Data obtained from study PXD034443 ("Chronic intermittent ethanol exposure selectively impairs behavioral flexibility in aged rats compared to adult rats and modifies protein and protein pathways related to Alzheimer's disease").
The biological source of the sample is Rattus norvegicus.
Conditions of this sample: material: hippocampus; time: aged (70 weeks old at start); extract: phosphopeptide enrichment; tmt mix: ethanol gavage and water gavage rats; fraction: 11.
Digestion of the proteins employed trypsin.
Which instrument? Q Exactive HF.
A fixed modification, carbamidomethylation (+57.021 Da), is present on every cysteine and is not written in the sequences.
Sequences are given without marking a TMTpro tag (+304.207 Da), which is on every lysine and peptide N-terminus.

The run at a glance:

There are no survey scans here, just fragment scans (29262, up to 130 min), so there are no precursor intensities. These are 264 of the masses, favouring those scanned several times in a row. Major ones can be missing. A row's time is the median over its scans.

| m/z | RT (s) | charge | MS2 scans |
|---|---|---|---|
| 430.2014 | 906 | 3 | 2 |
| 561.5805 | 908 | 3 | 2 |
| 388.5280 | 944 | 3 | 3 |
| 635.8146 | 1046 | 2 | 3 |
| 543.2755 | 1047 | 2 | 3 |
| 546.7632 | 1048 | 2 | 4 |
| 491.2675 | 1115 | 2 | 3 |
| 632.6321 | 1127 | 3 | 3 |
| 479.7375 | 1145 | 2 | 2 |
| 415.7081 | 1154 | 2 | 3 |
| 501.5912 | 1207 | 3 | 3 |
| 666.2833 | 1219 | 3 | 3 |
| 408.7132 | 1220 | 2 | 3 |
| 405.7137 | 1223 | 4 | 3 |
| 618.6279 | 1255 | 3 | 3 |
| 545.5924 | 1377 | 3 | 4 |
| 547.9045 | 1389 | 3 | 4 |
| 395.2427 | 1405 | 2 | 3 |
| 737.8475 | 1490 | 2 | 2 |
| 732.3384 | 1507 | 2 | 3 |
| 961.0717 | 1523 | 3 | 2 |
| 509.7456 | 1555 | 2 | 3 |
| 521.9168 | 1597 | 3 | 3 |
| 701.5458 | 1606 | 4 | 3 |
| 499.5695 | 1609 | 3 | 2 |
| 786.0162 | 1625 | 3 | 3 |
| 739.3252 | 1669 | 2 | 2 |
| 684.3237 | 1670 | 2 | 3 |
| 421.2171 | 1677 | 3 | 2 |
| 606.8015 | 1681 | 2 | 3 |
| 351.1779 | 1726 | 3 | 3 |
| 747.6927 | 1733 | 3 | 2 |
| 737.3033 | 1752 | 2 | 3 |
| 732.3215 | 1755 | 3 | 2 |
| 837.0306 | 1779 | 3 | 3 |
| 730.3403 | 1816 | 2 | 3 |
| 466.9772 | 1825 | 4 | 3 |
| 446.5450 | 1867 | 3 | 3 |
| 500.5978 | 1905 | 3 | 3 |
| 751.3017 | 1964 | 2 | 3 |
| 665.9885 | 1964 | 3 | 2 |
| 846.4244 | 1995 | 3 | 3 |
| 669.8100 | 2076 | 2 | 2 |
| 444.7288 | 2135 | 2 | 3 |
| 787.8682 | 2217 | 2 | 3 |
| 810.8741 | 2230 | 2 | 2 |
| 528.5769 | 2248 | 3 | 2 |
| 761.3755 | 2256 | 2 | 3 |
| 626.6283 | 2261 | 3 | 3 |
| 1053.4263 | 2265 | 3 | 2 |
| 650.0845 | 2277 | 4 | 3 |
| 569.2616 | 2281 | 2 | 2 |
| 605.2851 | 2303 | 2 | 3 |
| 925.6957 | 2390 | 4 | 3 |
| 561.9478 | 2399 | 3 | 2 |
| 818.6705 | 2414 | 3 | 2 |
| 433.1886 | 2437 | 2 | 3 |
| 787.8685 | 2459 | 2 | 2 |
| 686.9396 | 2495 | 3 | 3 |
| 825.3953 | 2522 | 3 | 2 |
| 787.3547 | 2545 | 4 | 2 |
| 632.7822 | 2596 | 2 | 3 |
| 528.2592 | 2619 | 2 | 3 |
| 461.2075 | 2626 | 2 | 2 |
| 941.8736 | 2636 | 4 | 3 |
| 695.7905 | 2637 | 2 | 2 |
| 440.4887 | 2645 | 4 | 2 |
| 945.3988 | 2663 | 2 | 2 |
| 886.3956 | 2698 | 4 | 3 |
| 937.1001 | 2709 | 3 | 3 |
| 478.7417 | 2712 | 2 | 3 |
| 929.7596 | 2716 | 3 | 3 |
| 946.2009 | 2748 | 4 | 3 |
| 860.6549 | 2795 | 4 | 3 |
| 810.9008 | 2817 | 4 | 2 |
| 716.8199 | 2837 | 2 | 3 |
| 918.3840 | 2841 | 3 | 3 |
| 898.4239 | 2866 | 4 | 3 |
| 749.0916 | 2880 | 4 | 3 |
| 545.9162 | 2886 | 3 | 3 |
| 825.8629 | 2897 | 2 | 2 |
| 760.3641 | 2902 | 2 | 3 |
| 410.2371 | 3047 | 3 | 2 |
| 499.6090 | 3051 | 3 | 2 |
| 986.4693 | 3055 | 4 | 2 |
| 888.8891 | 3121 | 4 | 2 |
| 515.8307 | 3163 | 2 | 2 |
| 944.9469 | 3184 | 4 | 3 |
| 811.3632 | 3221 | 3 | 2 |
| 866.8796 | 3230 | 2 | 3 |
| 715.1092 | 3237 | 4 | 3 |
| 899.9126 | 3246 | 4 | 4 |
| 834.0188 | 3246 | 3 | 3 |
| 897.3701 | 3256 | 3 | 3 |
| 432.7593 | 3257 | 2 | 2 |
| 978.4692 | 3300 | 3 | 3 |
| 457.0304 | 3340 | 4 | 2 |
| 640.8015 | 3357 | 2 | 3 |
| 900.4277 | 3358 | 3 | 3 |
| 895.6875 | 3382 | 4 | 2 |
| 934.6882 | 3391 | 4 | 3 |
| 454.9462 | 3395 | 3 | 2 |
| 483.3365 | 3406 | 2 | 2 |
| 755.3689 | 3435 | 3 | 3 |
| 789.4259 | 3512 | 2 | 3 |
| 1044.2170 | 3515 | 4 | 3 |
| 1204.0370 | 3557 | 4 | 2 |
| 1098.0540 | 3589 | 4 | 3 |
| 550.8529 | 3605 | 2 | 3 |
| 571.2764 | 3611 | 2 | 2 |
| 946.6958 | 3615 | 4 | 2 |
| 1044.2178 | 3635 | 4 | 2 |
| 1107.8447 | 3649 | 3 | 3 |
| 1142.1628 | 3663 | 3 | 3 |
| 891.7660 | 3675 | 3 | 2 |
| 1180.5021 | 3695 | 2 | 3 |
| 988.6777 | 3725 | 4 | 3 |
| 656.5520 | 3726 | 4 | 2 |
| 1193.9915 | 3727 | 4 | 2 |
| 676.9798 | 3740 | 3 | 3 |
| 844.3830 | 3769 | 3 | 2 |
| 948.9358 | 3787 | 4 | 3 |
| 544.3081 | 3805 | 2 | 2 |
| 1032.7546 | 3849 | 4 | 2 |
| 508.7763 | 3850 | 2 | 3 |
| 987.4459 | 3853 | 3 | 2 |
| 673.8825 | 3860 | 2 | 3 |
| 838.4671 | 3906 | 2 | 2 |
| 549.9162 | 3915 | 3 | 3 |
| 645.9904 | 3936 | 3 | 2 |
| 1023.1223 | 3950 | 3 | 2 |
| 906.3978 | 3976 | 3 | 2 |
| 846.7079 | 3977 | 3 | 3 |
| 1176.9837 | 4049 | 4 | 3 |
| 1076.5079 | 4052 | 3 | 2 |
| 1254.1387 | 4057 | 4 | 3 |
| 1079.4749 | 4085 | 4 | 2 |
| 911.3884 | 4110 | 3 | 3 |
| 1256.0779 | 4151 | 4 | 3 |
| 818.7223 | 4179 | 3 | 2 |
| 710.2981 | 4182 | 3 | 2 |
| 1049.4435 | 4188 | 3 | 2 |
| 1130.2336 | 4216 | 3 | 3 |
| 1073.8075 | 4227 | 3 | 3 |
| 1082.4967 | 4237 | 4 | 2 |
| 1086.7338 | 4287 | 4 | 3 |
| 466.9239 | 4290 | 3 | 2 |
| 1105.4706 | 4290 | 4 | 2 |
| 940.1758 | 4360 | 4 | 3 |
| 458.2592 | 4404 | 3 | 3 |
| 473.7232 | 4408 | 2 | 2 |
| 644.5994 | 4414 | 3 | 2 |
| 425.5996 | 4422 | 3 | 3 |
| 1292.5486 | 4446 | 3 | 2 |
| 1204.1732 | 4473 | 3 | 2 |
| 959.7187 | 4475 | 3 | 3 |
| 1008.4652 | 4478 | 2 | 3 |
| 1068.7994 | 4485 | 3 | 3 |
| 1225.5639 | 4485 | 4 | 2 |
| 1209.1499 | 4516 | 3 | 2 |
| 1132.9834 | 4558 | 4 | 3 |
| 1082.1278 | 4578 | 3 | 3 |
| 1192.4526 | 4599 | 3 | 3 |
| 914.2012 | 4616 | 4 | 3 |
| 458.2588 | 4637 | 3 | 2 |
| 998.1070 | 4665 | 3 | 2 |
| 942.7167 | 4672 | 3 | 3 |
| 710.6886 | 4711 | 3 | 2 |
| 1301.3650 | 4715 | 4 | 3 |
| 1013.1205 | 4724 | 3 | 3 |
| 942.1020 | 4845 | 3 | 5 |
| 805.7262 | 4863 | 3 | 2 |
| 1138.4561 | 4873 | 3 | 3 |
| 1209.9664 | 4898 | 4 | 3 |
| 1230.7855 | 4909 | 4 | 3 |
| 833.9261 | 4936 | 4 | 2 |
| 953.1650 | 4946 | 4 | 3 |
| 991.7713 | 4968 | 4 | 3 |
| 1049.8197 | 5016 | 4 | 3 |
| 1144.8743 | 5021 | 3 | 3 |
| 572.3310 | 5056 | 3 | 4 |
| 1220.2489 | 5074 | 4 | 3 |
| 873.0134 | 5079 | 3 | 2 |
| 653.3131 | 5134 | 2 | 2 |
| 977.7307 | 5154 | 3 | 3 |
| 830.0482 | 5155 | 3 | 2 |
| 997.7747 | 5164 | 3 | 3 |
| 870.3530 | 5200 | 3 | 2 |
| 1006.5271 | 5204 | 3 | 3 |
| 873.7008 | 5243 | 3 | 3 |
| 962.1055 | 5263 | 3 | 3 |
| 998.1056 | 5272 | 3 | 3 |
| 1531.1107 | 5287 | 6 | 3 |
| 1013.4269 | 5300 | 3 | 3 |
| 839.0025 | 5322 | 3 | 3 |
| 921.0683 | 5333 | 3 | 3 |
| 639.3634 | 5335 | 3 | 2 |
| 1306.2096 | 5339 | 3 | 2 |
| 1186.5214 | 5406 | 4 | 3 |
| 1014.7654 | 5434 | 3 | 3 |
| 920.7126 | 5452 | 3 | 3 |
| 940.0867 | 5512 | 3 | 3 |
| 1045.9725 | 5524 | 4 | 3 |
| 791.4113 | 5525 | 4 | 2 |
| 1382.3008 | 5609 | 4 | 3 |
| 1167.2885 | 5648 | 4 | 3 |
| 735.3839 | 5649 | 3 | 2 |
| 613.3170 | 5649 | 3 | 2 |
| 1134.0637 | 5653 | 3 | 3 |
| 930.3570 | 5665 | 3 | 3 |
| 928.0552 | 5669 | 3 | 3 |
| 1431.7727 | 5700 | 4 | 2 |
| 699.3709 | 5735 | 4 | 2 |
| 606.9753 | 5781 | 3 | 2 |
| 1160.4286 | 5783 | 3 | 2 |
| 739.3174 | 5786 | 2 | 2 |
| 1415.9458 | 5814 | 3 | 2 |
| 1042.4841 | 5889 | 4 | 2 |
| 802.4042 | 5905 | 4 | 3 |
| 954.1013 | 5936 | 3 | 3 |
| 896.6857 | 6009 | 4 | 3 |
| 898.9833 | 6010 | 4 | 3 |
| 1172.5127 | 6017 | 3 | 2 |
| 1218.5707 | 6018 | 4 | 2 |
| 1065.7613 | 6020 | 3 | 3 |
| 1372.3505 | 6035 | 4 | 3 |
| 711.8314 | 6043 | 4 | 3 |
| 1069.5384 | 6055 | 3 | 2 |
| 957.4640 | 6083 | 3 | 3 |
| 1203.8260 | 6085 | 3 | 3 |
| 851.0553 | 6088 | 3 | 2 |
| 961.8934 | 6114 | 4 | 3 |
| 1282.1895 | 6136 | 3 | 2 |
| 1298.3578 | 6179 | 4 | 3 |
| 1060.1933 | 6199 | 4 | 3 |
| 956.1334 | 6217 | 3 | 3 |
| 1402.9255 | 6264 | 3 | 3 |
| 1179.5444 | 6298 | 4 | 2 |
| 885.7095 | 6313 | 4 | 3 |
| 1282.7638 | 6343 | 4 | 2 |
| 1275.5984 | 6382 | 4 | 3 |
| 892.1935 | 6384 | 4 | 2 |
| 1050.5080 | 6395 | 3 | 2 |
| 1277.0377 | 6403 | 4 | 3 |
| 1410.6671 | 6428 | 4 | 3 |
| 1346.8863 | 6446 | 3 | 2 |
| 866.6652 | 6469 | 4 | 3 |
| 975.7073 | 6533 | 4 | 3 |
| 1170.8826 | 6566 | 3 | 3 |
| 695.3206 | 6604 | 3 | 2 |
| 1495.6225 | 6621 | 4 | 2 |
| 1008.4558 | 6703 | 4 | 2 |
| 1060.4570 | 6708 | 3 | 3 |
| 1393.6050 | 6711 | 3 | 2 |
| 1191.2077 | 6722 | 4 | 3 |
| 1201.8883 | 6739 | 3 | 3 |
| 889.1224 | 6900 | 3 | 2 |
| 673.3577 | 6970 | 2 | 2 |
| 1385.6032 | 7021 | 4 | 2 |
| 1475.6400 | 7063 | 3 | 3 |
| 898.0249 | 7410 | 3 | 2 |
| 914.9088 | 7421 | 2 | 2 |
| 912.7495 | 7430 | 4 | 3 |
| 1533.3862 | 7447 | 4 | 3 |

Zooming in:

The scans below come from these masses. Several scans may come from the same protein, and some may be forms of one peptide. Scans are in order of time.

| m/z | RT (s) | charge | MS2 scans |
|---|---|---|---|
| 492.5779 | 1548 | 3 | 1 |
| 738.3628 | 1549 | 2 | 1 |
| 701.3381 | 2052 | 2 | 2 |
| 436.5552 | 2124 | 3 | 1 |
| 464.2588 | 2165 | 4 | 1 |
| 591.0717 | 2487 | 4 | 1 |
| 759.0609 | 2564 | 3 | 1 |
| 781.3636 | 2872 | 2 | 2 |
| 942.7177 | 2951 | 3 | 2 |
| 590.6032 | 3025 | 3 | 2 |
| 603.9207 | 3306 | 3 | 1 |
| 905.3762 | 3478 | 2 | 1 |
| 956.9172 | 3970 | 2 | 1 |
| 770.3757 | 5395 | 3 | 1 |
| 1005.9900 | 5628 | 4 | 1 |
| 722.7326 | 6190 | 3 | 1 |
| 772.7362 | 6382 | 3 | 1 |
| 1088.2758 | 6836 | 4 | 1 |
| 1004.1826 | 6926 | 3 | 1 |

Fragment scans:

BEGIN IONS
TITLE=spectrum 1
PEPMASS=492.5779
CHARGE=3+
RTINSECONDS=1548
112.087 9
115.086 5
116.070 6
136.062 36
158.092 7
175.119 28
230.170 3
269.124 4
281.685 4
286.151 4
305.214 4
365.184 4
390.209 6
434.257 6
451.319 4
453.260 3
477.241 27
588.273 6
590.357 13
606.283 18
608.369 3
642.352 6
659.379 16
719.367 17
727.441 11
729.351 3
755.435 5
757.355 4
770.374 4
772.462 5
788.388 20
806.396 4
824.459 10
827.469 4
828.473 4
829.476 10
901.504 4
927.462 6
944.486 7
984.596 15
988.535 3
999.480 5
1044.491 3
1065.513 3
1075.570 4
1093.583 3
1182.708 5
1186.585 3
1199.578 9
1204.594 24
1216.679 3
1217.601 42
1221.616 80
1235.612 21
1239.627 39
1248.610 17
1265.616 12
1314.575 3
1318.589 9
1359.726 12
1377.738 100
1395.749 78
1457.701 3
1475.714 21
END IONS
Marked peaks: y1 at 175.119, y4 at 477.241, precursor at 1475.714, y7-H3PO4 at 788.388, y5 at 606.283, y6 at 719.367, b3-H3PO4 at 659.379, b2 at 590.357, imm. R-NH3 at 112.087, y8-H3PO4 at 944.486, y1-NH3 at 158.092, b1 at 434.257, y3 at 390.209, y5-H2O at 588.273, b5 at 999.480, b4-H3PO4 at 772.462, b7-H3PO4 at 1075.570, intact tag at 305.214, b3 at 757.355, b5-H3PO4 at 901.504, y2-NH3 at 286.151, b6-H3PO4 at 988.535
Rank 1: ERS(+79.97)LESSQR
ID confidence: high
Protein: Disks large-associated protein 1 (Dlgap1, P97836)

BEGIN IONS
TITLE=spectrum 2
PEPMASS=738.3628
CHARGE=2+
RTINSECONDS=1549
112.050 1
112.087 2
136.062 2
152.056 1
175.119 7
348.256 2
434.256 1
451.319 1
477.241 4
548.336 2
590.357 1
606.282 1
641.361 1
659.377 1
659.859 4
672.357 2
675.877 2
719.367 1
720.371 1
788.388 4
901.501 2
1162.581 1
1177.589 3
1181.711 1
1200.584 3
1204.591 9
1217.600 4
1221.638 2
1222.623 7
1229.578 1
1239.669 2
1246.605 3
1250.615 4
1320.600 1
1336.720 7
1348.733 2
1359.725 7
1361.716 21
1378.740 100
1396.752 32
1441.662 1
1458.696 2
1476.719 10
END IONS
The same neutral mass as scan 1, in a different charge state and at about the same time. Recurring here: scan 1's b1, b2, y1, y4, y5 and y6.
Marked peaks: y1 at 175.119, y7-H3PO4 at 788.388, y4 at 477.241, b5-H3PO4 at 901.501, imm. R-NH3 at 112.087, b1 at 434.256, y6 at 719.367, y5 at 606.282, b3-H3PO4 at 659.377, b2 at 590.357
Rank 1: ERS(+79.97)LESSQR
ID confidence: fairly high
Protein: Disks large-associated protein 1 (Dlgap1, P97836)

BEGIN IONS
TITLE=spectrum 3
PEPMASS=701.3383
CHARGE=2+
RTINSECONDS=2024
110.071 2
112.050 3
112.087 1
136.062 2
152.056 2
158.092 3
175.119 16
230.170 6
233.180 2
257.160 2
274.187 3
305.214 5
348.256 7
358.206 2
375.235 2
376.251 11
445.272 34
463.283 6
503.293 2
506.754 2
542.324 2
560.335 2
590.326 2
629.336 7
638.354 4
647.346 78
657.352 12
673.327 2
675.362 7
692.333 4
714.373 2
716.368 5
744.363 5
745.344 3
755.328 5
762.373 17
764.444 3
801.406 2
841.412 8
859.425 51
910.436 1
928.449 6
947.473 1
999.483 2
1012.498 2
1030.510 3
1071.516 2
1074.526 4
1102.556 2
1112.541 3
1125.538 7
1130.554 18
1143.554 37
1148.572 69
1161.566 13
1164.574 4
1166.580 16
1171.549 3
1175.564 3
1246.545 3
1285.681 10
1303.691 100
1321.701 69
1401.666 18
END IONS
Marked peaks: y6 at 647.346, y8 at 859.425, b2-H3PO4 at 445.272, precursor at 1401.666, y7 at 762.373, y1 at 175.119, b4-H3PO4 at 657.352, b1 at 376.251, y8-H2O at 841.412, y6-H2O at 629.336, a1 at 348.256, y9-H3PO4 at 928.449, b4 at 755.328, y7-H2O at 744.363, intact tag at 305.214, precursor-H2O++ at 692.333, b8-H3PO4 at 1030.510, y2 at 274.187, y1-NH3 at 158.092, y7-NH3 at 745.344, y2-NH3 at 257.160, b3-H3PO4 at 542.324, y3 at 375.235, y4 at 503.293, y3-NH3 at 358.206, y5 at 590.326, b6-H3PO4 at 801.406, b5-H3PO4 at 714.373, imm. R-NH3 at 112.087
Rank 1: AS(+79.97)PDGSQTVR
ID confidence: high
Protein: Disks large-associated protein 1 (Dlgap1, P97836)

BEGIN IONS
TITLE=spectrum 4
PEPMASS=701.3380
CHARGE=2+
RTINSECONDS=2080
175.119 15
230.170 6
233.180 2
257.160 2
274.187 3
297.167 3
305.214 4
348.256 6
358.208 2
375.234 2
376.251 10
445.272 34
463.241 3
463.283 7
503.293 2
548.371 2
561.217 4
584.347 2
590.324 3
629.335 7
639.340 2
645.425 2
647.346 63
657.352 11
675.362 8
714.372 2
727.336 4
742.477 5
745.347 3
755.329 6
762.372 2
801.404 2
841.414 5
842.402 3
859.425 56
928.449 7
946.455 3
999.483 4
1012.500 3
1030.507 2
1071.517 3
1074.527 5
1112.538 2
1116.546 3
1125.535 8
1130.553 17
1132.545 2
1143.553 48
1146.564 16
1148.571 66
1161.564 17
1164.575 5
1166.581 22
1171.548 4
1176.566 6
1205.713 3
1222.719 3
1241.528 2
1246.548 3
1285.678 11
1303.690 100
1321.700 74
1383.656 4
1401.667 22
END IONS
The same precursor as scan 3. Recurring here: that scan's y1, y2, y3, y4, y5, y6, y7 and y8.
Marked peaks: y6 at 647.346, y8 at 859.425, b2-H3PO4 at 445.272, precursor at 1401.667, y1 at 175.119, b4-H3PO4 at 657.352, b1 at 376.251, y9-H3PO4 at 928.449, y6-H2O at 629.335, a1 at 348.256, b4 at 755.329, y8-H2O at 841.414, intact tag at 305.214, a4 at 727.336, y2 at 274.187, y8-NH3 at 842.402, y7-NH3 at 745.347, y5 at 590.324, y3 at 375.234, y2-NH3 at 257.160, b5-H3PO4 at 714.372, y3-NH3 at 358.208, b6-H3PO4 at 801.404, b8-H3PO4 at 1030.507, y4 at 503.293, y7 at 762.372
Rank 1: AS(+79.97)PDGSQTVR
ID confidence: high
Protein: Disks large-associated protein 1 (Dlgap1, P97836)

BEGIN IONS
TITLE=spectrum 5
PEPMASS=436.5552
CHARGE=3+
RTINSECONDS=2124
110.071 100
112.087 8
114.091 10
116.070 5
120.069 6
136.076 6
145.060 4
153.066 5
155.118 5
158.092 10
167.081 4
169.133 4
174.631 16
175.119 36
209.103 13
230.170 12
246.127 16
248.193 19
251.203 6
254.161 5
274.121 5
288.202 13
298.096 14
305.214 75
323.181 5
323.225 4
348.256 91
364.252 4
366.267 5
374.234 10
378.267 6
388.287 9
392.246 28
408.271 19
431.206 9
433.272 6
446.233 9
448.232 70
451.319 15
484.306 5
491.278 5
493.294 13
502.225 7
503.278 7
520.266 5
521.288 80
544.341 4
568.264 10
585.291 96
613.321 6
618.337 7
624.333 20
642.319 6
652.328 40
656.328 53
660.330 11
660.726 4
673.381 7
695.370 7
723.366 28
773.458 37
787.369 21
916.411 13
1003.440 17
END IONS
Marked peaks: imm. H at 110.071, y4 at 585.291, b2 at 521.288, intact tag at 305.214, y3 at 448.232, y5 at 656.328, b3 at 652.328, y1 at 175.119, b1 at 392.246, b4 at 723.366, y6 at 787.369, a3 at 624.333, int CL-CO at 246.127, int HC at 298.096, a2 at 493.294, int AH at 209.103, y2 at 288.202, y7 at 916.411, y1-NH3 at 158.092, y4-NH3 at 568.264, y3-NH3 at 431.206, imm. R-NH3 at 112.087, b2-H2O at 503.278, a4 at 695.370, int CL at 274.121, a1 at 364.252
Rank 1: SEMAHCLR
ID confidence: high
Protein: Probable proton-coupled zinc antiporter SLC30A3 (Slc30a3, Q6QIX3)

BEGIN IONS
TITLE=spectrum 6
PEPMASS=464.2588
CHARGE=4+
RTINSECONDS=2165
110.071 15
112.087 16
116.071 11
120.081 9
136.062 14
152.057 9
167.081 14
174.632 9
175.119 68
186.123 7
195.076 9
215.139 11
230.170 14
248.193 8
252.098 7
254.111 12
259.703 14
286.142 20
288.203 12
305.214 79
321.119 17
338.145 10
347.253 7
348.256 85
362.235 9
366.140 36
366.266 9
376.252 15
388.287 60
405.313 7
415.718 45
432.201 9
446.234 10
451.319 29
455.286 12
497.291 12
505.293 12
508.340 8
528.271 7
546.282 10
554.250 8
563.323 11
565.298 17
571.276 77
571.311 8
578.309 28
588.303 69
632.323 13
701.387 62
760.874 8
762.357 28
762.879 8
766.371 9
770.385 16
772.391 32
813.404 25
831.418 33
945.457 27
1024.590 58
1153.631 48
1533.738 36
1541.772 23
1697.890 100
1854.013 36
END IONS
Marked peaks: intact tag at 305.214, y4-NH3 at 571.276, y4 at 588.303, y1 at 175.119, y5 at 701.387, b4 at 1024.590, b5 at 1153.631, y6++ at 415.718, precursor at 1854.013, y7 at 945.457, y6-NH3 at 813.404, y4-NH3++ at 286.142, imm. R-NH3 at 112.087, b3++ at 455.286, b1 at 362.235
Rank 1: GKDDEIPCRR
ID confidence: high
Protein: Disks large-associated protein 1 (Dlgap1, P97836)

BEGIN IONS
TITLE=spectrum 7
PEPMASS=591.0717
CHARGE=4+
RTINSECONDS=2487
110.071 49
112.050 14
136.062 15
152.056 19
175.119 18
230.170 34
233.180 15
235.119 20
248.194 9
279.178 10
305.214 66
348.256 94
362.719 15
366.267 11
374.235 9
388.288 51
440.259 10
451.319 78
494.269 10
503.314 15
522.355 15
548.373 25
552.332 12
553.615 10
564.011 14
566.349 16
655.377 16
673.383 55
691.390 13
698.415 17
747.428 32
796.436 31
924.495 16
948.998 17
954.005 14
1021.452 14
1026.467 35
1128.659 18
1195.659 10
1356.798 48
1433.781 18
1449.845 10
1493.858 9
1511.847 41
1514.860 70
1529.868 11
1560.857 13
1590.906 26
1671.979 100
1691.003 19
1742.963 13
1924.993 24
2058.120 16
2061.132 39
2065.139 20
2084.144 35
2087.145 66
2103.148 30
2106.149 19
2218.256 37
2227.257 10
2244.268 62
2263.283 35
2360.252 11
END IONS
Marked peaks: y1 at 451.319, intact tag at 305.214, b4-H3PO4 at 673.383, imm. H at 110.071, y6 at 1356.798, y7++ at 747.428, y4 at 796.436, y8 at 1590.906, y5 at 924.495, y2 at 566.349, b2 at 503.314, y7 at 1493.858
Rank 1: PTTS(+79.97)PHKQTEDK
ID confidence: medium
Other contenders: PTT(+79.97)SPHKQTEDK [very low]
Positional isomers that this scan does not fully resolve.
Protein: Gephyrin (Gphn, Q03555)

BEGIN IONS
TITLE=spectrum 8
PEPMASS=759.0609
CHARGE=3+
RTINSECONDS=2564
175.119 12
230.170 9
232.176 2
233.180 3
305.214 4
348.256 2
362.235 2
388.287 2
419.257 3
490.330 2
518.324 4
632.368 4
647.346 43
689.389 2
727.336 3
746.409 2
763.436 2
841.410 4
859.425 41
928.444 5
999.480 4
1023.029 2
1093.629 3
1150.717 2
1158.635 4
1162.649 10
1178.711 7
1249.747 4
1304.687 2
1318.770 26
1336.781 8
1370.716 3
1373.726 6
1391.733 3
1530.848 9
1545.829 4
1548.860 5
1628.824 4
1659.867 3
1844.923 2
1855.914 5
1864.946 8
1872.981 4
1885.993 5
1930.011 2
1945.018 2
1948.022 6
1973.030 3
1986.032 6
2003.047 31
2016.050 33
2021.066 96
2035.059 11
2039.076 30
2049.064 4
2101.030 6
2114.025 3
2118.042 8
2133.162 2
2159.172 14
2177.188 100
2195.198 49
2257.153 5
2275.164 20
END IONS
Relative to scan 3, this peptide measures about 873.50 Da heavier. Recurring here: that scan's y1, y6 and y8. Shifted by that mass: that scan's b1 to 1249.747 (b8 here), b4 to 1628.824 (b11 here).
Marked peaks: y6 at 647.346, y8 at 859.425, b9-H3PO4 at 1318.770, precursor at 2275.164, y1 at 175.119, b11-H3PO4 at 1530.848, b7 at 1178.711, y9-H3PO4 at 928.444, b4 at 632.368, b8 at 1249.747, y8-H2O at 841.410, intact tag at 305.214, b3 at 518.324, b11 at 1628.824, y13-H3PO4 at 1545.829, y10-H3PO4 at 999.480, y14-H3PO4 at 1659.867, b2 at 419.257, a3 at 490.330, a7 at 1150.717, b6 at 746.409, b1 at 362.235, b5 at 689.389
Rank 1: GGVNGGKAS(+79.97)PDGSQTVR
ID confidence: high
Protein: Disks large-associated protein 1 (Dlgap1, P97836)

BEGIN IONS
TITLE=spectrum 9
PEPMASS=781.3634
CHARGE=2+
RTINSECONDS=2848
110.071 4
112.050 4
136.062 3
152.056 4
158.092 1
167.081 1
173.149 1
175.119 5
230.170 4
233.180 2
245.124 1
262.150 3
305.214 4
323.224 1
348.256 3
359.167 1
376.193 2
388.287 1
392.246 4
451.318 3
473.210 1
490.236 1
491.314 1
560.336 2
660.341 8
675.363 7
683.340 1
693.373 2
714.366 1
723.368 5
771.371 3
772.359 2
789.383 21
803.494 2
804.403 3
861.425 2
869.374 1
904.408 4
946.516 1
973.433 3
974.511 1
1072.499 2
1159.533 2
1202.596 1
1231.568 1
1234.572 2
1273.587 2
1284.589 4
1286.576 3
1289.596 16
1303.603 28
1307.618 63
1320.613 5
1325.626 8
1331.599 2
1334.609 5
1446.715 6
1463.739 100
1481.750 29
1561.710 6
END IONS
Marked peaks: y7 at 789.383, y6 at 660.341, b4-H3PO4 at 675.363, precursor at 1561.710, y1 at 175.119, b1 at 392.246, y8 at 904.408, intact tag at 305.214, y7-H2O at 771.371, b5-H3PO4 at 804.403, y9-H3PO4 at 973.433, y2 at 262.150, b6-H3PO4 at 861.425, y3 at 376.193, b3-H3PO4 at 560.336, precursor-H2O++ at 772.359, y4-NH3 at 473.210, b7-H3PO4 at 974.511, y1-NH3 at 158.092, b2 at 491.314, y2-NH3 at 245.124, b9-H3PO4 at 1202.596, y3-NH3 at 359.167, y4 at 490.236
Rank 1: SVS(+79.97)N(+0.98)EGLNNSR
ID confidence: fairly high
Protein: Calmodulin-regulated spectrin-associated protein 2 (Camsap2, D4AEC2)

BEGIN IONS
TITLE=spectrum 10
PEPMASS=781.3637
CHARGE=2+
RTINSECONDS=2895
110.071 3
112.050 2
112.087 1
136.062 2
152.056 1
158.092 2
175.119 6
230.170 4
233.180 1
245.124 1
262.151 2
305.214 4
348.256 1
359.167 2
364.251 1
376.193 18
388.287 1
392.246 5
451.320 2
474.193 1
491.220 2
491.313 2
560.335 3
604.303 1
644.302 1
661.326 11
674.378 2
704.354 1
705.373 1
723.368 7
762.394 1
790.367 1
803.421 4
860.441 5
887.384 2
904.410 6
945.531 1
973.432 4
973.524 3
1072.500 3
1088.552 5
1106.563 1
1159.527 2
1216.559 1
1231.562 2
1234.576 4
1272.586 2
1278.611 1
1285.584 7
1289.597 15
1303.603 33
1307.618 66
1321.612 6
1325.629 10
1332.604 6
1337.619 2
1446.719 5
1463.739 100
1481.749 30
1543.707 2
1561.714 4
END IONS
Marked peaks: y3 at 376.193, y1 at 175.119, b1 at 392.246, b6-H3PO4 at 860.441, intact tag at 305.214, b5-H3PO4 at 803.421, b3-H3PO4 at 560.335, b7-H3PO4 at 973.524, b4-H3PO4 at 674.378, y2 at 262.151, y1-NH3 at 158.092, b2 at 491.313, y3-NH3 at 359.167, imm. R-NH3 at 112.087, a1 at 364.251, y2-NH3 at 245.124
Rank 1: SVS(+79.97)NEGLNNSR at M+1
ID confidence: very low
Protein: Calmodulin-regulated spectrin-associated protein 2 (Camsap2, D4AEC2), if the peptide is right

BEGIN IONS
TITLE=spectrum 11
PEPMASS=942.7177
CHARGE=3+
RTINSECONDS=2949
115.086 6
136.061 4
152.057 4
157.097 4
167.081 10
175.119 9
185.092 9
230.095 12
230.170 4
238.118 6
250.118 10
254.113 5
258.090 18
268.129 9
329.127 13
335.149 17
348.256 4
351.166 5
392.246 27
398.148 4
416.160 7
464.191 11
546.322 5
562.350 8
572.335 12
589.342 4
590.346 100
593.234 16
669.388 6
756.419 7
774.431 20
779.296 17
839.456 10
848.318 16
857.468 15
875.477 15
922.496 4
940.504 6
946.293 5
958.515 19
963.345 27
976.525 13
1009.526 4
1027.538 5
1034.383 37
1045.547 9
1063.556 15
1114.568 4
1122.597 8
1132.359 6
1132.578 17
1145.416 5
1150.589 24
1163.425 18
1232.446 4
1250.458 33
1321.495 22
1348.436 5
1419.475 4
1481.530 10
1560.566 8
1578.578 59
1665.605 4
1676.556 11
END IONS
Marked peaks: b3 at 590.346, y14-H3PO4 at 1578.578, y9-H3PO4 at 1034.383, y11-H3PO4 at 1250.458, y8-H3PO4 at 963.345, b1 at 392.246, b9 at 1150.589, y12-H3PO4 at 1321.495, b5 at 774.431, b7-H2O at 958.515, int PC at 258.090, y10-H3PO4 at 1163.425, y2 at 335.149, b9-H2O at 1132.578, y6 at 779.296, y7-H3PO4 at 848.318, y4 at 593.234, b6 at 875.477, b6-H2O at 857.468, b8 at 1063.556, int PCA at 329.127, b7 at 976.525, b3-H2O at 572.335, int PC-CO at 230.095, y14 at 1676.556, y3 at 464.191, int PS-H2O at 167.081, y13-H3PO4 at 1481.530, y1 at 175.119, b8-H2O at 1045.547, int PS at 185.092, a9 at 1122.597, a3 at 562.350, b5-H2O at 756.419, int SPCA at 416.160, y9 at 1132.359, b4-H2O at 669.388, y11 at 1348.436, y7 at 946.293, int PS-CO at 157.097, y12 at 1419.475, y15-H3PO4 at 1665.605
Rank 1: SPTPSTTSSPCASEADS(+79.97)GEEECR
ID confidence: high
Protein: protein-serine/threonine phosphatase (Ssh2, A0ABK0LZ34)

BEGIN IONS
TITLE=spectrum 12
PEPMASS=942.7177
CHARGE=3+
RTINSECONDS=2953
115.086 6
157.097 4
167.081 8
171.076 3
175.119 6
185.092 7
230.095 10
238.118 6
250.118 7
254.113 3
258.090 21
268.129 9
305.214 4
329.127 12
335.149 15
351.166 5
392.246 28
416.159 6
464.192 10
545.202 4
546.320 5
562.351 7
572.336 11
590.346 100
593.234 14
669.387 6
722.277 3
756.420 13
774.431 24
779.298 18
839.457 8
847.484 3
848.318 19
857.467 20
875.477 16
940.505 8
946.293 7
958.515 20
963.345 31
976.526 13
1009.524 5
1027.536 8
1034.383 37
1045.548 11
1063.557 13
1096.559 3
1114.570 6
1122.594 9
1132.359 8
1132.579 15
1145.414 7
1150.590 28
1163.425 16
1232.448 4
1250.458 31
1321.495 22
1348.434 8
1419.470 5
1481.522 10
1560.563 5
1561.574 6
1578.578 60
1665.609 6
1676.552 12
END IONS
Same precursor as scan 11 and at about the same time. The peaks in common include that scan's y3, y4, y6, y7, y9, y11, y12 and y14.
Marked peaks: b3 at 590.346, y14-H3PO4 at 1578.578, y9-H3PO4 at 1034.383, y8-H3PO4 at 963.345, y11-H3PO4 at 1250.458, b9 at 1150.590, b1 at 392.246, b5 at 774.431, y12-H3PO4 at 1321.495, int PC at 258.090, b6-H2O at 857.467, b7-H2O at 958.515, y7-H3PO4 at 848.318, y6 at 779.298, b6 at 875.477, y10-H3PO4 at 1163.425, b9-H2O at 1132.579, y2 at 335.149, y4 at 593.234, b8 at 1063.557, b7 at 976.526, b5-H2O at 756.420, y14 at 1676.552, int PCA at 329.127, b3-H2O at 572.336, b8-H2O at 1045.548, int PC-CO at 230.095, y13-H3PO4 at 1481.522, y3 at 464.192, a9 at 1122.594, y9 at 1132.359, y11 at 1348.434, int PS-H2O at 167.081, y7 at 946.293, int PS at 185.092, a3 at 562.351, y1 at 175.119, int SPCA at 416.159, y15-H3PO4 at 1665.609, b4-H2O at 669.387, y12 at 1419.470, int PS-CO at 157.097, int PCASE at 545.202, intact tag at 305.214, y5 at 722.277, a6 at 847.484
Rank 1: SPTPSTTSSPCASEADS(+79.97)GEEECR
ID confidence: high
Protein: protein-serine/threonine phosphatase (Ssh2, A0ABK0LZ34)

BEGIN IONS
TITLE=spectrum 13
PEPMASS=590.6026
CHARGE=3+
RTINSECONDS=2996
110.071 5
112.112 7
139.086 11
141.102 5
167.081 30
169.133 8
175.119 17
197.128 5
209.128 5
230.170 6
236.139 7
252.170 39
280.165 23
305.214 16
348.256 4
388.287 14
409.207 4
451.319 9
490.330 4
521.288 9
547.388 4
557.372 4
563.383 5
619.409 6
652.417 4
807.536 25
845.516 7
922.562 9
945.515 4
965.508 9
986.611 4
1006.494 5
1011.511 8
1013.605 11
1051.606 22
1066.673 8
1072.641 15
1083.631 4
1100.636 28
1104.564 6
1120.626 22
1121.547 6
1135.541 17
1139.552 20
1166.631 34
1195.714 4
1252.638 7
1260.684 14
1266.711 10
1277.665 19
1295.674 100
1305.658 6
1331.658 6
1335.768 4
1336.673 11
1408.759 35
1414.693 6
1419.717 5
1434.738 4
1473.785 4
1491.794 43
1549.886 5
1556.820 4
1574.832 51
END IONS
Marked peaks: no ion series assigned
Rank 1: unidentified

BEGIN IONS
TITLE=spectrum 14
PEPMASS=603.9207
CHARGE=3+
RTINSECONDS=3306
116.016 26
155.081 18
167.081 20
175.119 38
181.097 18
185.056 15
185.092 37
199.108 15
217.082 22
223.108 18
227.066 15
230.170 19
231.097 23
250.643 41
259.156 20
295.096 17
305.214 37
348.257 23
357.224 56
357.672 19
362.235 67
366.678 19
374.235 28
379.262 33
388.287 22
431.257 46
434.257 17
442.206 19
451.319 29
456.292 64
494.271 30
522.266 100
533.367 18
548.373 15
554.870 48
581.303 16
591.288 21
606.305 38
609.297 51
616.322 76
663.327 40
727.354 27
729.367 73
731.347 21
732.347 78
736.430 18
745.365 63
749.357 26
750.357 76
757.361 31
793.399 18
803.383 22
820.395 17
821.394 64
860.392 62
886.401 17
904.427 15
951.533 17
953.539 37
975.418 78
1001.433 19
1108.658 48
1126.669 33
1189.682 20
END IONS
Marked peaks: b2 at 522.266, y8-H3PO4 at 975.418, y5-H3PO4 at 616.322, b1 at 362.235, y4-H3PO4 at 456.292, y6-H3PO4 at 745.365, y7-H3PO4 at 860.392, y3-H3PO4 at 357.224, b3 at 609.297, y1 at 175.119, intact tag at 305.214, a2 at 494.271, b3-H2O at 591.288, a3 at 581.303
Rank 1: GCSQDDECVS(+79.97)LR
ID confidence: high
Protein: Disks large-associated protein 1 (Dlgap1, P97836)

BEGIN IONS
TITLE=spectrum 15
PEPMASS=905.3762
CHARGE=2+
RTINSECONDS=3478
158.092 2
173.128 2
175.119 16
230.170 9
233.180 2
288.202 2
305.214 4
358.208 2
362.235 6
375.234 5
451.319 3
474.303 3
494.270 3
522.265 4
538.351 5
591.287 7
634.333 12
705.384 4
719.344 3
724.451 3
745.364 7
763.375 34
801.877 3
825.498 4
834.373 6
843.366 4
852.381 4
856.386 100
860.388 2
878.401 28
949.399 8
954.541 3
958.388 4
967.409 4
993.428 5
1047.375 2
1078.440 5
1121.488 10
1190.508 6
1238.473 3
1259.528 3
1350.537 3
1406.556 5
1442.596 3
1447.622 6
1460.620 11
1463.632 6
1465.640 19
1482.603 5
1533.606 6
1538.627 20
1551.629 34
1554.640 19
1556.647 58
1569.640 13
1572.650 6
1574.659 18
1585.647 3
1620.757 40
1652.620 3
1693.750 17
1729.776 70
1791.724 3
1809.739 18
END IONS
The same neutral mass as scan 14, at another charge, but 3 min later. A modification may sit on another residue here, which would move the fragments between the two sites. Recurring here: scan 14's b1, b2 and y1.
Marked peaks: precursor-H3PO4++ at 856.386, y6 at 763.375, y7 at 878.401, precursor at 1809.739, y1 at 175.119, y5 at 634.333, y9 at 1121.488, b6-H3PO4 at 949.399, b3-H3PO4 at 591.287, y6-H2O at 745.364, b1 at 362.235, y10-H3PO4 at 1190.508, b5-H3PO4 at 834.373, y3 at 375.234, b7-H3PO4 at 1078.440, y8 at 993.428, intact tag at 305.214, b2 at 522.265, y11-H3PO4 at 1350.537, b8-H3PO4 at 1238.473, b4-H3PO4 at 719.344, y4 at 474.303, a2 at 494.270, b6 at 1047.375, y7-H2O at 860.388, y2 at 288.202, y1-NH3 at 158.092, y3-NH3 at 358.208
Rank 1: GCS(+79.97)QDDECVSLR
ID confidence: high
Protein: Disks large-associated protein 1 (Dlgap1, P97836)

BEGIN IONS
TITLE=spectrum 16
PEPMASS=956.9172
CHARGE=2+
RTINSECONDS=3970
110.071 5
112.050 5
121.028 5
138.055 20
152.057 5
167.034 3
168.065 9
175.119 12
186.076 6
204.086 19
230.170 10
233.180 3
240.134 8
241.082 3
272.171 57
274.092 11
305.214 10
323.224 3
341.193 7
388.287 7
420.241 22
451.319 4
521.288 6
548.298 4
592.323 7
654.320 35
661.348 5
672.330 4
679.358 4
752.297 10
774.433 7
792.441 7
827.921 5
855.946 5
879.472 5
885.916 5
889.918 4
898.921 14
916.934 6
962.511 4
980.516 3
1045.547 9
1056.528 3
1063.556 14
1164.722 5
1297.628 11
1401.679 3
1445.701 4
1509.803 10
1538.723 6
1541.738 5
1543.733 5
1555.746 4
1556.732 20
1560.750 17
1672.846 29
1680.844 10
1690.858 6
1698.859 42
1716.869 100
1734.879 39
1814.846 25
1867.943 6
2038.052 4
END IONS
Marked peaks: y2 at 272.171, y6-H3PO4 at 654.320, b1 at 420.241, b8-H3PO4 at 1063.556, y1 at 175.119, y6 at 752.297, intact tag at 305.214, b5 at 792.441, b5-H2O at 774.433, b3 at 592.323, y3-H3PO4 at 341.193, b2 at 521.288, b6 at 879.472, b4-H2O at 661.348, b7-H2O at 962.511, b4 at 679.358, b7 at 980.516
Rank 1: DTASLSTT(+79.97)PSES(+79.97)PR
ID confidence: fairly high
Protein: Gephyrin (Gphn, Q03555)

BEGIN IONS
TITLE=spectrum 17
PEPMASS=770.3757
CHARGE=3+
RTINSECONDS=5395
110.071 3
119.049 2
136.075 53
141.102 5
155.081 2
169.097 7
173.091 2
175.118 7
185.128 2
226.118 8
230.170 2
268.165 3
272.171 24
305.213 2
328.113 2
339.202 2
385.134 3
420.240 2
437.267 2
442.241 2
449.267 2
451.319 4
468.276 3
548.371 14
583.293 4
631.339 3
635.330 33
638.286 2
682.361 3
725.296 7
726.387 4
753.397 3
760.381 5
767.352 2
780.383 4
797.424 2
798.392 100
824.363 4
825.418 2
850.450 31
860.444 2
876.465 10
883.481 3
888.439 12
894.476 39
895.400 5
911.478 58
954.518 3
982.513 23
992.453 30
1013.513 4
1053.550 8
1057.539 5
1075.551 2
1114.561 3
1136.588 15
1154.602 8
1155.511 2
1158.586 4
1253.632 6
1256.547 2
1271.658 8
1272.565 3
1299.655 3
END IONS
Marked peaks: b5 at 798.392, b6 at 911.478, imm. Y at 136.075, y9-H3PO4 at 894.476, b4 at 635.330, y9 at 992.453, y2 at 272.171, b7 at 982.513, b9-H2O at 1136.588, b9 at 1154.602, b8 at 1053.550, int PA at 169.097, y6 at 725.296, y1 at 175.118, int PA-CO at 141.102, y10-H3PO4 at 1057.539, y8 at 895.400, y7-H3PO4 at 726.387, y7 at 824.363, y11-H3PO4 at 1158.586, b5-H2O at 780.383, a6 at 883.481, b10-H2O at 1299.655, int PAV at 268.165, a7 at 954.518, y10 at 1155.511, y8-H3PO4 at 797.424, int LA at 185.128, int AT-H2O at 155.081, y4-H3PO4 at 442.241, b2 at 449.267, int AT at 173.091, intact tag at 305.213
Rank 1: GSEGYLAATYPAVGQTS(+79.97)PR
ID confidence: fairly high
Other contenders: GSEGYLAATYPAVGQT(+79.97)SPR [very low]
Positional isomers that this scan does not fully resolve.
Protein: Neurofibromin (Nf1, P97526)

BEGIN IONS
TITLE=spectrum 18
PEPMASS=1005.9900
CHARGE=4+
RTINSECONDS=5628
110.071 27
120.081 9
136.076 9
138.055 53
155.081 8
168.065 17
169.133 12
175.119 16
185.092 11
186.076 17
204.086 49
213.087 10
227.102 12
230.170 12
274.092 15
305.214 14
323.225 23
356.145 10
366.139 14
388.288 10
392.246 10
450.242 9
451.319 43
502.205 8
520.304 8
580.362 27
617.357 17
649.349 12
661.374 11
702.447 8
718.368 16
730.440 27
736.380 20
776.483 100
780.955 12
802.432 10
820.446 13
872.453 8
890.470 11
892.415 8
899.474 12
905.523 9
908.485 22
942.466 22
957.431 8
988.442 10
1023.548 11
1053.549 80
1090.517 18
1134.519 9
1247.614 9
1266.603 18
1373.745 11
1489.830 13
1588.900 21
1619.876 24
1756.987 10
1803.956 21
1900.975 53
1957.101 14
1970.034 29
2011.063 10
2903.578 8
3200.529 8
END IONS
Marked peaks: y16-H3PO4 at 1970.034, y12 at 1619.876, y14 at 1803.956, b9 at 1266.603, y10 at 1090.517, y1 at 175.119, intact tag at 305.214, b6 at 890.470, imm. F at 120.081, y8 at 892.415, b6-H2O at 872.453
Rank 1: NVGNNSFNDIM(+15.99)EANLPS(+79.97)PSPKPTPSSDMTVR
ID confidence: low
Other contenders: NVGNNSFNDIM(+15.99)EANLPSPS(+79.97)PKPTPSSDMTVR [very low]
Positional isomers that this scan does not fully resolve.
Protein: Arf-GAP with SH3 domain, ANK repeat and PH domain-containing protein 1 (Asap1, Q1AAU6)

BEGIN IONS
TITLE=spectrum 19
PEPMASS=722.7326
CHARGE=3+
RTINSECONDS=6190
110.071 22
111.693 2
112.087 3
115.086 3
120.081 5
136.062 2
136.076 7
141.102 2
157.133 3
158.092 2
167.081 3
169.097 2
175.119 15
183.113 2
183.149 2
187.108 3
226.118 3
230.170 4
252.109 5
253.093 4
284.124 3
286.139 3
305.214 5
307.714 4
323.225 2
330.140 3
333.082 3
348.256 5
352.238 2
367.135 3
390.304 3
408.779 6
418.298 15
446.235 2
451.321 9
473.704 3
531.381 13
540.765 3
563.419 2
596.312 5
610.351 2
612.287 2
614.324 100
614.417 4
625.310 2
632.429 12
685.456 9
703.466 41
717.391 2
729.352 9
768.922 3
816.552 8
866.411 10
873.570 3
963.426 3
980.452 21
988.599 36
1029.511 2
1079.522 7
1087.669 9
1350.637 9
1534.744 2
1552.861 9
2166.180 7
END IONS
Marked peaks: y6 at 614.324, b4 at 703.466, b7 at 988.599, imm. H at 110.071, y9 at 980.452, b1 at 418.298, y1 at 175.119, b2 at 531.381, b3 at 632.429, y8 at 866.411, y7 at 729.352, y13 at 1350.637, b8 at 1087.669, b4-H2O at 685.456, b12 at 1552.861, b5 at 816.552, y10 at 1079.522, precursor at 2166.180, y6-H2O at 596.312, int NH at 252.109, intact tag at 305.214, b3-H2O at 614.417, int HD at 253.093, int IGD at 286.139, y3-NH3 at 330.140, int NHD at 367.135, b6 at 873.570, a1 at 390.304, int DPA at 284.124, imm. R-NH3 at 112.087, y9-NH3 at 963.426, int PA-CO at 141.102, y4 at 446.235, int PA at 169.097, y1-NH3 at 158.092
Rank 1: LITAIGDVVNHDPAVGDR
ID confidence: high
Protein: Glycogen phosphorylase, muscle form (Pygm, P09812)

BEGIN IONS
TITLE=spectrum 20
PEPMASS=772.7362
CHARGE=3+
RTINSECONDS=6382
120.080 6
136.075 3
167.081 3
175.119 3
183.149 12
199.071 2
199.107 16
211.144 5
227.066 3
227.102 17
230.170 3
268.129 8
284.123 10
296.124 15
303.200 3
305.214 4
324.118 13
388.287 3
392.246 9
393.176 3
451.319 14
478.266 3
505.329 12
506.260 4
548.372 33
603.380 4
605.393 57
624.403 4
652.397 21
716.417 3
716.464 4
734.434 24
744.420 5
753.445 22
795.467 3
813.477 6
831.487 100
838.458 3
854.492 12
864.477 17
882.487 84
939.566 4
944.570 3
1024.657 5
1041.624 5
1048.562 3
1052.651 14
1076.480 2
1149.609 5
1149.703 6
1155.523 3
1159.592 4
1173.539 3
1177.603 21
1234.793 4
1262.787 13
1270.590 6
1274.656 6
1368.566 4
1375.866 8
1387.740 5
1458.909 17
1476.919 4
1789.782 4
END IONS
Marked peaks: y5 at 831.487, b5 at 882.487, y3 at 605.393, y2 at 548.372, y4 at 734.434, b4 at 753.445, b3 at 652.397, b8-H3PO4 at 1177.603, b5-H2O at 864.477, int EP at 227.102, int EP-CO at 199.107, y1 at 451.319, int PL-CO at 183.149, a5 at 854.492, b2 at 505.329, int PEG at 284.123, b1 at 392.246, imm. F at 120.080, b9-H3PO4 at 1274.656, y5-H2O at 813.477, y7 at 1041.624, int PL at 211.144, b10-H3PO4 at 1387.740, intact tag at 305.214, a3 at 624.403, y4-H2O at 716.417, y3++ at 303.200, b7-H3PO4 at 1048.562, y6 at 944.570
Rank 1: SLFTEPS(+79.97)EPLPEGPK
ID confidence: high
Protein: Probable proton-coupled zinc antiporter SLC30A3 (Slc30a3, Q6QIX3)

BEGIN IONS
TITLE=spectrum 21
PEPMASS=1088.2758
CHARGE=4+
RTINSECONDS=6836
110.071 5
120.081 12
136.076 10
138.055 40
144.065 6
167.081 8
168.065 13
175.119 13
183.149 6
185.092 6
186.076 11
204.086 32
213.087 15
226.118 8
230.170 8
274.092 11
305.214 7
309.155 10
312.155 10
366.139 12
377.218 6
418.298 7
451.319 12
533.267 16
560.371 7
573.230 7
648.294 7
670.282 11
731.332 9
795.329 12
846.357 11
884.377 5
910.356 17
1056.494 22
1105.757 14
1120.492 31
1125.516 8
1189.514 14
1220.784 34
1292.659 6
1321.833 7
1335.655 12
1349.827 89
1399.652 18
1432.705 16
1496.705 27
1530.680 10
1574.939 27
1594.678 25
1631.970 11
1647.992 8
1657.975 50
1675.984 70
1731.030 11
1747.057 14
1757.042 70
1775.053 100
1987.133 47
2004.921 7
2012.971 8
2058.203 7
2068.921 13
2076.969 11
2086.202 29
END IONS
Marked peaks: b11 at 1775.053, b7 at 1349.827, b10 at 1675.984, b11-H2O at 1757.042, b10-H2O at 1657.975, b13 at 1987.133, b6 at 1220.784, y9 at 1120.492, b14 at 2086.202, b9 at 1574.939, y13-H3PO4 at 1496.705, y13 at 1594.678, y9-CH4SO at 1056.494, y12-H3PO4 at 1399.652, y7 at 910.356, y4 at 533.267, int PD at 213.087, y10-H3PO4 at 1189.514, a11 at 1747.057, b5 at 1105.757, y1 at 175.119, imm. F at 120.081, y6 at 795.329, y7-CH4SO at 846.357, int VPD at 312.155, y13-CH4SO at 1530.680, y6-CH4SO at 731.332, int PQ at 226.118, int PS-H2O at 167.081, a10 at 1647.992, y5 at 648.294, intact tag at 305.214, b1 at 418.298, a7 at 1321.833, a14 at 2058.203, b3 at 560.371, int PS at 185.092
Rank 1: LAALKDEPQTVPDVPSFGDS(+79.97)PPLS(+79.97)PIDM(+15.99)DTQER
ID confidence: fairly high
Other contenders: LAALKDEPQTVPDVPS(+79.97)FGDSPPLS(+79.97)PIDM(+15.99)DTQER [very low]
Positional isomers that this scan does not fully resolve.
Protein: Transcription factor JunD (Jund, P52909)

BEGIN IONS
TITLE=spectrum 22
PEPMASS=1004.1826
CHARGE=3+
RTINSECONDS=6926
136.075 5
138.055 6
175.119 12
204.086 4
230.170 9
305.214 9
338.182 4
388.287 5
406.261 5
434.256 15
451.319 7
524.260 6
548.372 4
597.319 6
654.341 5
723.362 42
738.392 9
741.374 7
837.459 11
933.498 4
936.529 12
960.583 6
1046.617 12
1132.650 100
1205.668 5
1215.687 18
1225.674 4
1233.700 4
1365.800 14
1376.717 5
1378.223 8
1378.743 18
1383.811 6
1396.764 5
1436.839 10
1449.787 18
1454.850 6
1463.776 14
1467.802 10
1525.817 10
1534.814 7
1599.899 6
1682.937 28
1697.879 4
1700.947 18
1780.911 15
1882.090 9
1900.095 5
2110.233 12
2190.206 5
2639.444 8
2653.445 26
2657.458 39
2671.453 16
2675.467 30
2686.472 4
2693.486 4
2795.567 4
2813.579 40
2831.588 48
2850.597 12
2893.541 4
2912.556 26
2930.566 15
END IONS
Marked peaks: y9 at 1132.650, b4-H3PO4 at 723.362, y10-H3PO4 at 1215.687, y12-H3PO4 at 1449.787, y11-H3PO4 at 1378.743, b10-H3PO4 at 1780.911, b1 at 434.256, b7 at 1463.776, b7-H3PO4 at 1365.800, y15-H3PO4++ at 1046.617, y1 at 175.119, y7 at 936.529, y6 at 837.459, b8-H3PO4 at 1436.839, y5 at 738.392, intact tag at 305.214, y13-H3PO4 at 1882.090, b8 at 1534.814, b2 at 597.319, b9-H3PO4 at 1599.899, y3 at 524.260, b3 at 654.341, y15 at 2190.206, imm. Y at 136.075, a1 at 406.261, b9 at 1697.879, b6-H3PO4 at 933.498, y2 at 338.182
Rank 1: EYGS(+79.97)PLKAYT(+79.97)PVVVTLWYR
ID confidence: high
Protein: Cyclin-dependent kinase 11B (Cdk11b, D4A3G2)

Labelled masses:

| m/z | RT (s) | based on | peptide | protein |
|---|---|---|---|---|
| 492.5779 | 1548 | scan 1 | ERS(+79.97)LESSQR | Dlgap1 |
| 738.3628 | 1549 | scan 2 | ERS(+79.97)LESSQR | Dlgap1 |
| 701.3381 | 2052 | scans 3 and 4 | AS(+79.97)PDGSQTVR | Dlgap1 |
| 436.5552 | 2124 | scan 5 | SEMAHCLR | Slc30a3 |
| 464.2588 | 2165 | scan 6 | GKDDEIPCRR | Dlgap1 |
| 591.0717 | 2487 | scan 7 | PTTS(+79.97)PHKQTEDK (site uncertain) | Gphn |
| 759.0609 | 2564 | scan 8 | GGVNGGKAS(+79.97)PDGSQTVR | Dlgap1 |
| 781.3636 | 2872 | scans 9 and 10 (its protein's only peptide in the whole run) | SVS(+79.97)N(+0.98)EGLNNSR | Camsap2 (rests on one peptide) |
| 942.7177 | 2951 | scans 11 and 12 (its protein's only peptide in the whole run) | SPTPSTTSSPCASEADS(+79.97)GEEECR | Ssh2 (rests on one peptide) |
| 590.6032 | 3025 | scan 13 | unknown | - |
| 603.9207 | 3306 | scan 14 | GCSQDDECVS(+79.97)LR | Dlgap1 |
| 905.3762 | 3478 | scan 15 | GCS(+79.97)QDDECVSLR | Dlgap1 |
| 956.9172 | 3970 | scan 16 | DTASLSTT(+79.97)PSES(+79.97)PR | Gphn |
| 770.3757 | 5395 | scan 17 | GSEGYLAATYPAVGQTS(+79.97)PR (site uncertain) | Nf1 |
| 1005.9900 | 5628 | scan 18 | NVGNNSFNDIM(+15.99)EANLPS(+79.97)PSPKPTPSSDMTVR (site uncertain) | Asap1 |
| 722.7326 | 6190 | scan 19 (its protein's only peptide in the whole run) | LITAIGDVVNHDPAVGDR | Pygm (rests on one peptide) |
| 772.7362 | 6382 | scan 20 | SLFTEPS(+79.97)EPLPEGPK | Slc30a3 |
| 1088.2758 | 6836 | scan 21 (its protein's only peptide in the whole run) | LAALKDEPQTVPDVPSFGDS(+79.97)PPLS(+79.97)PIDM(+15.99)DTQER (site uncertain) | Jund (rests on one peptide) |
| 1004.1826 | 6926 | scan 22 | EYGS(+79.97)PLKAYT(+79.97)PVVVTLWYR | Cdk11b |

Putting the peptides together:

- Scans 1, 2, 3, 4, 6, 8, 14 and 15: 5 peptides of Disks large-associated protein 1 (Dlgap1, P97836). These scans cover residues 161-177, 338-347, 507-518 and 945-953 of its 992 residues.
- Scans 5 and 20: 2 peptides of Probable proton-coupled zinc antiporter SLC30A3 (Slc30a3, Q6QIX3). These scans cover residues 32-46 and 374-381 of its 388 residues.
- Scans 7 and 16: 2 peptides of Gephyrin (Gphn, Q03555). These scans cover residues 210-221 and 272-285 of its 768 residues.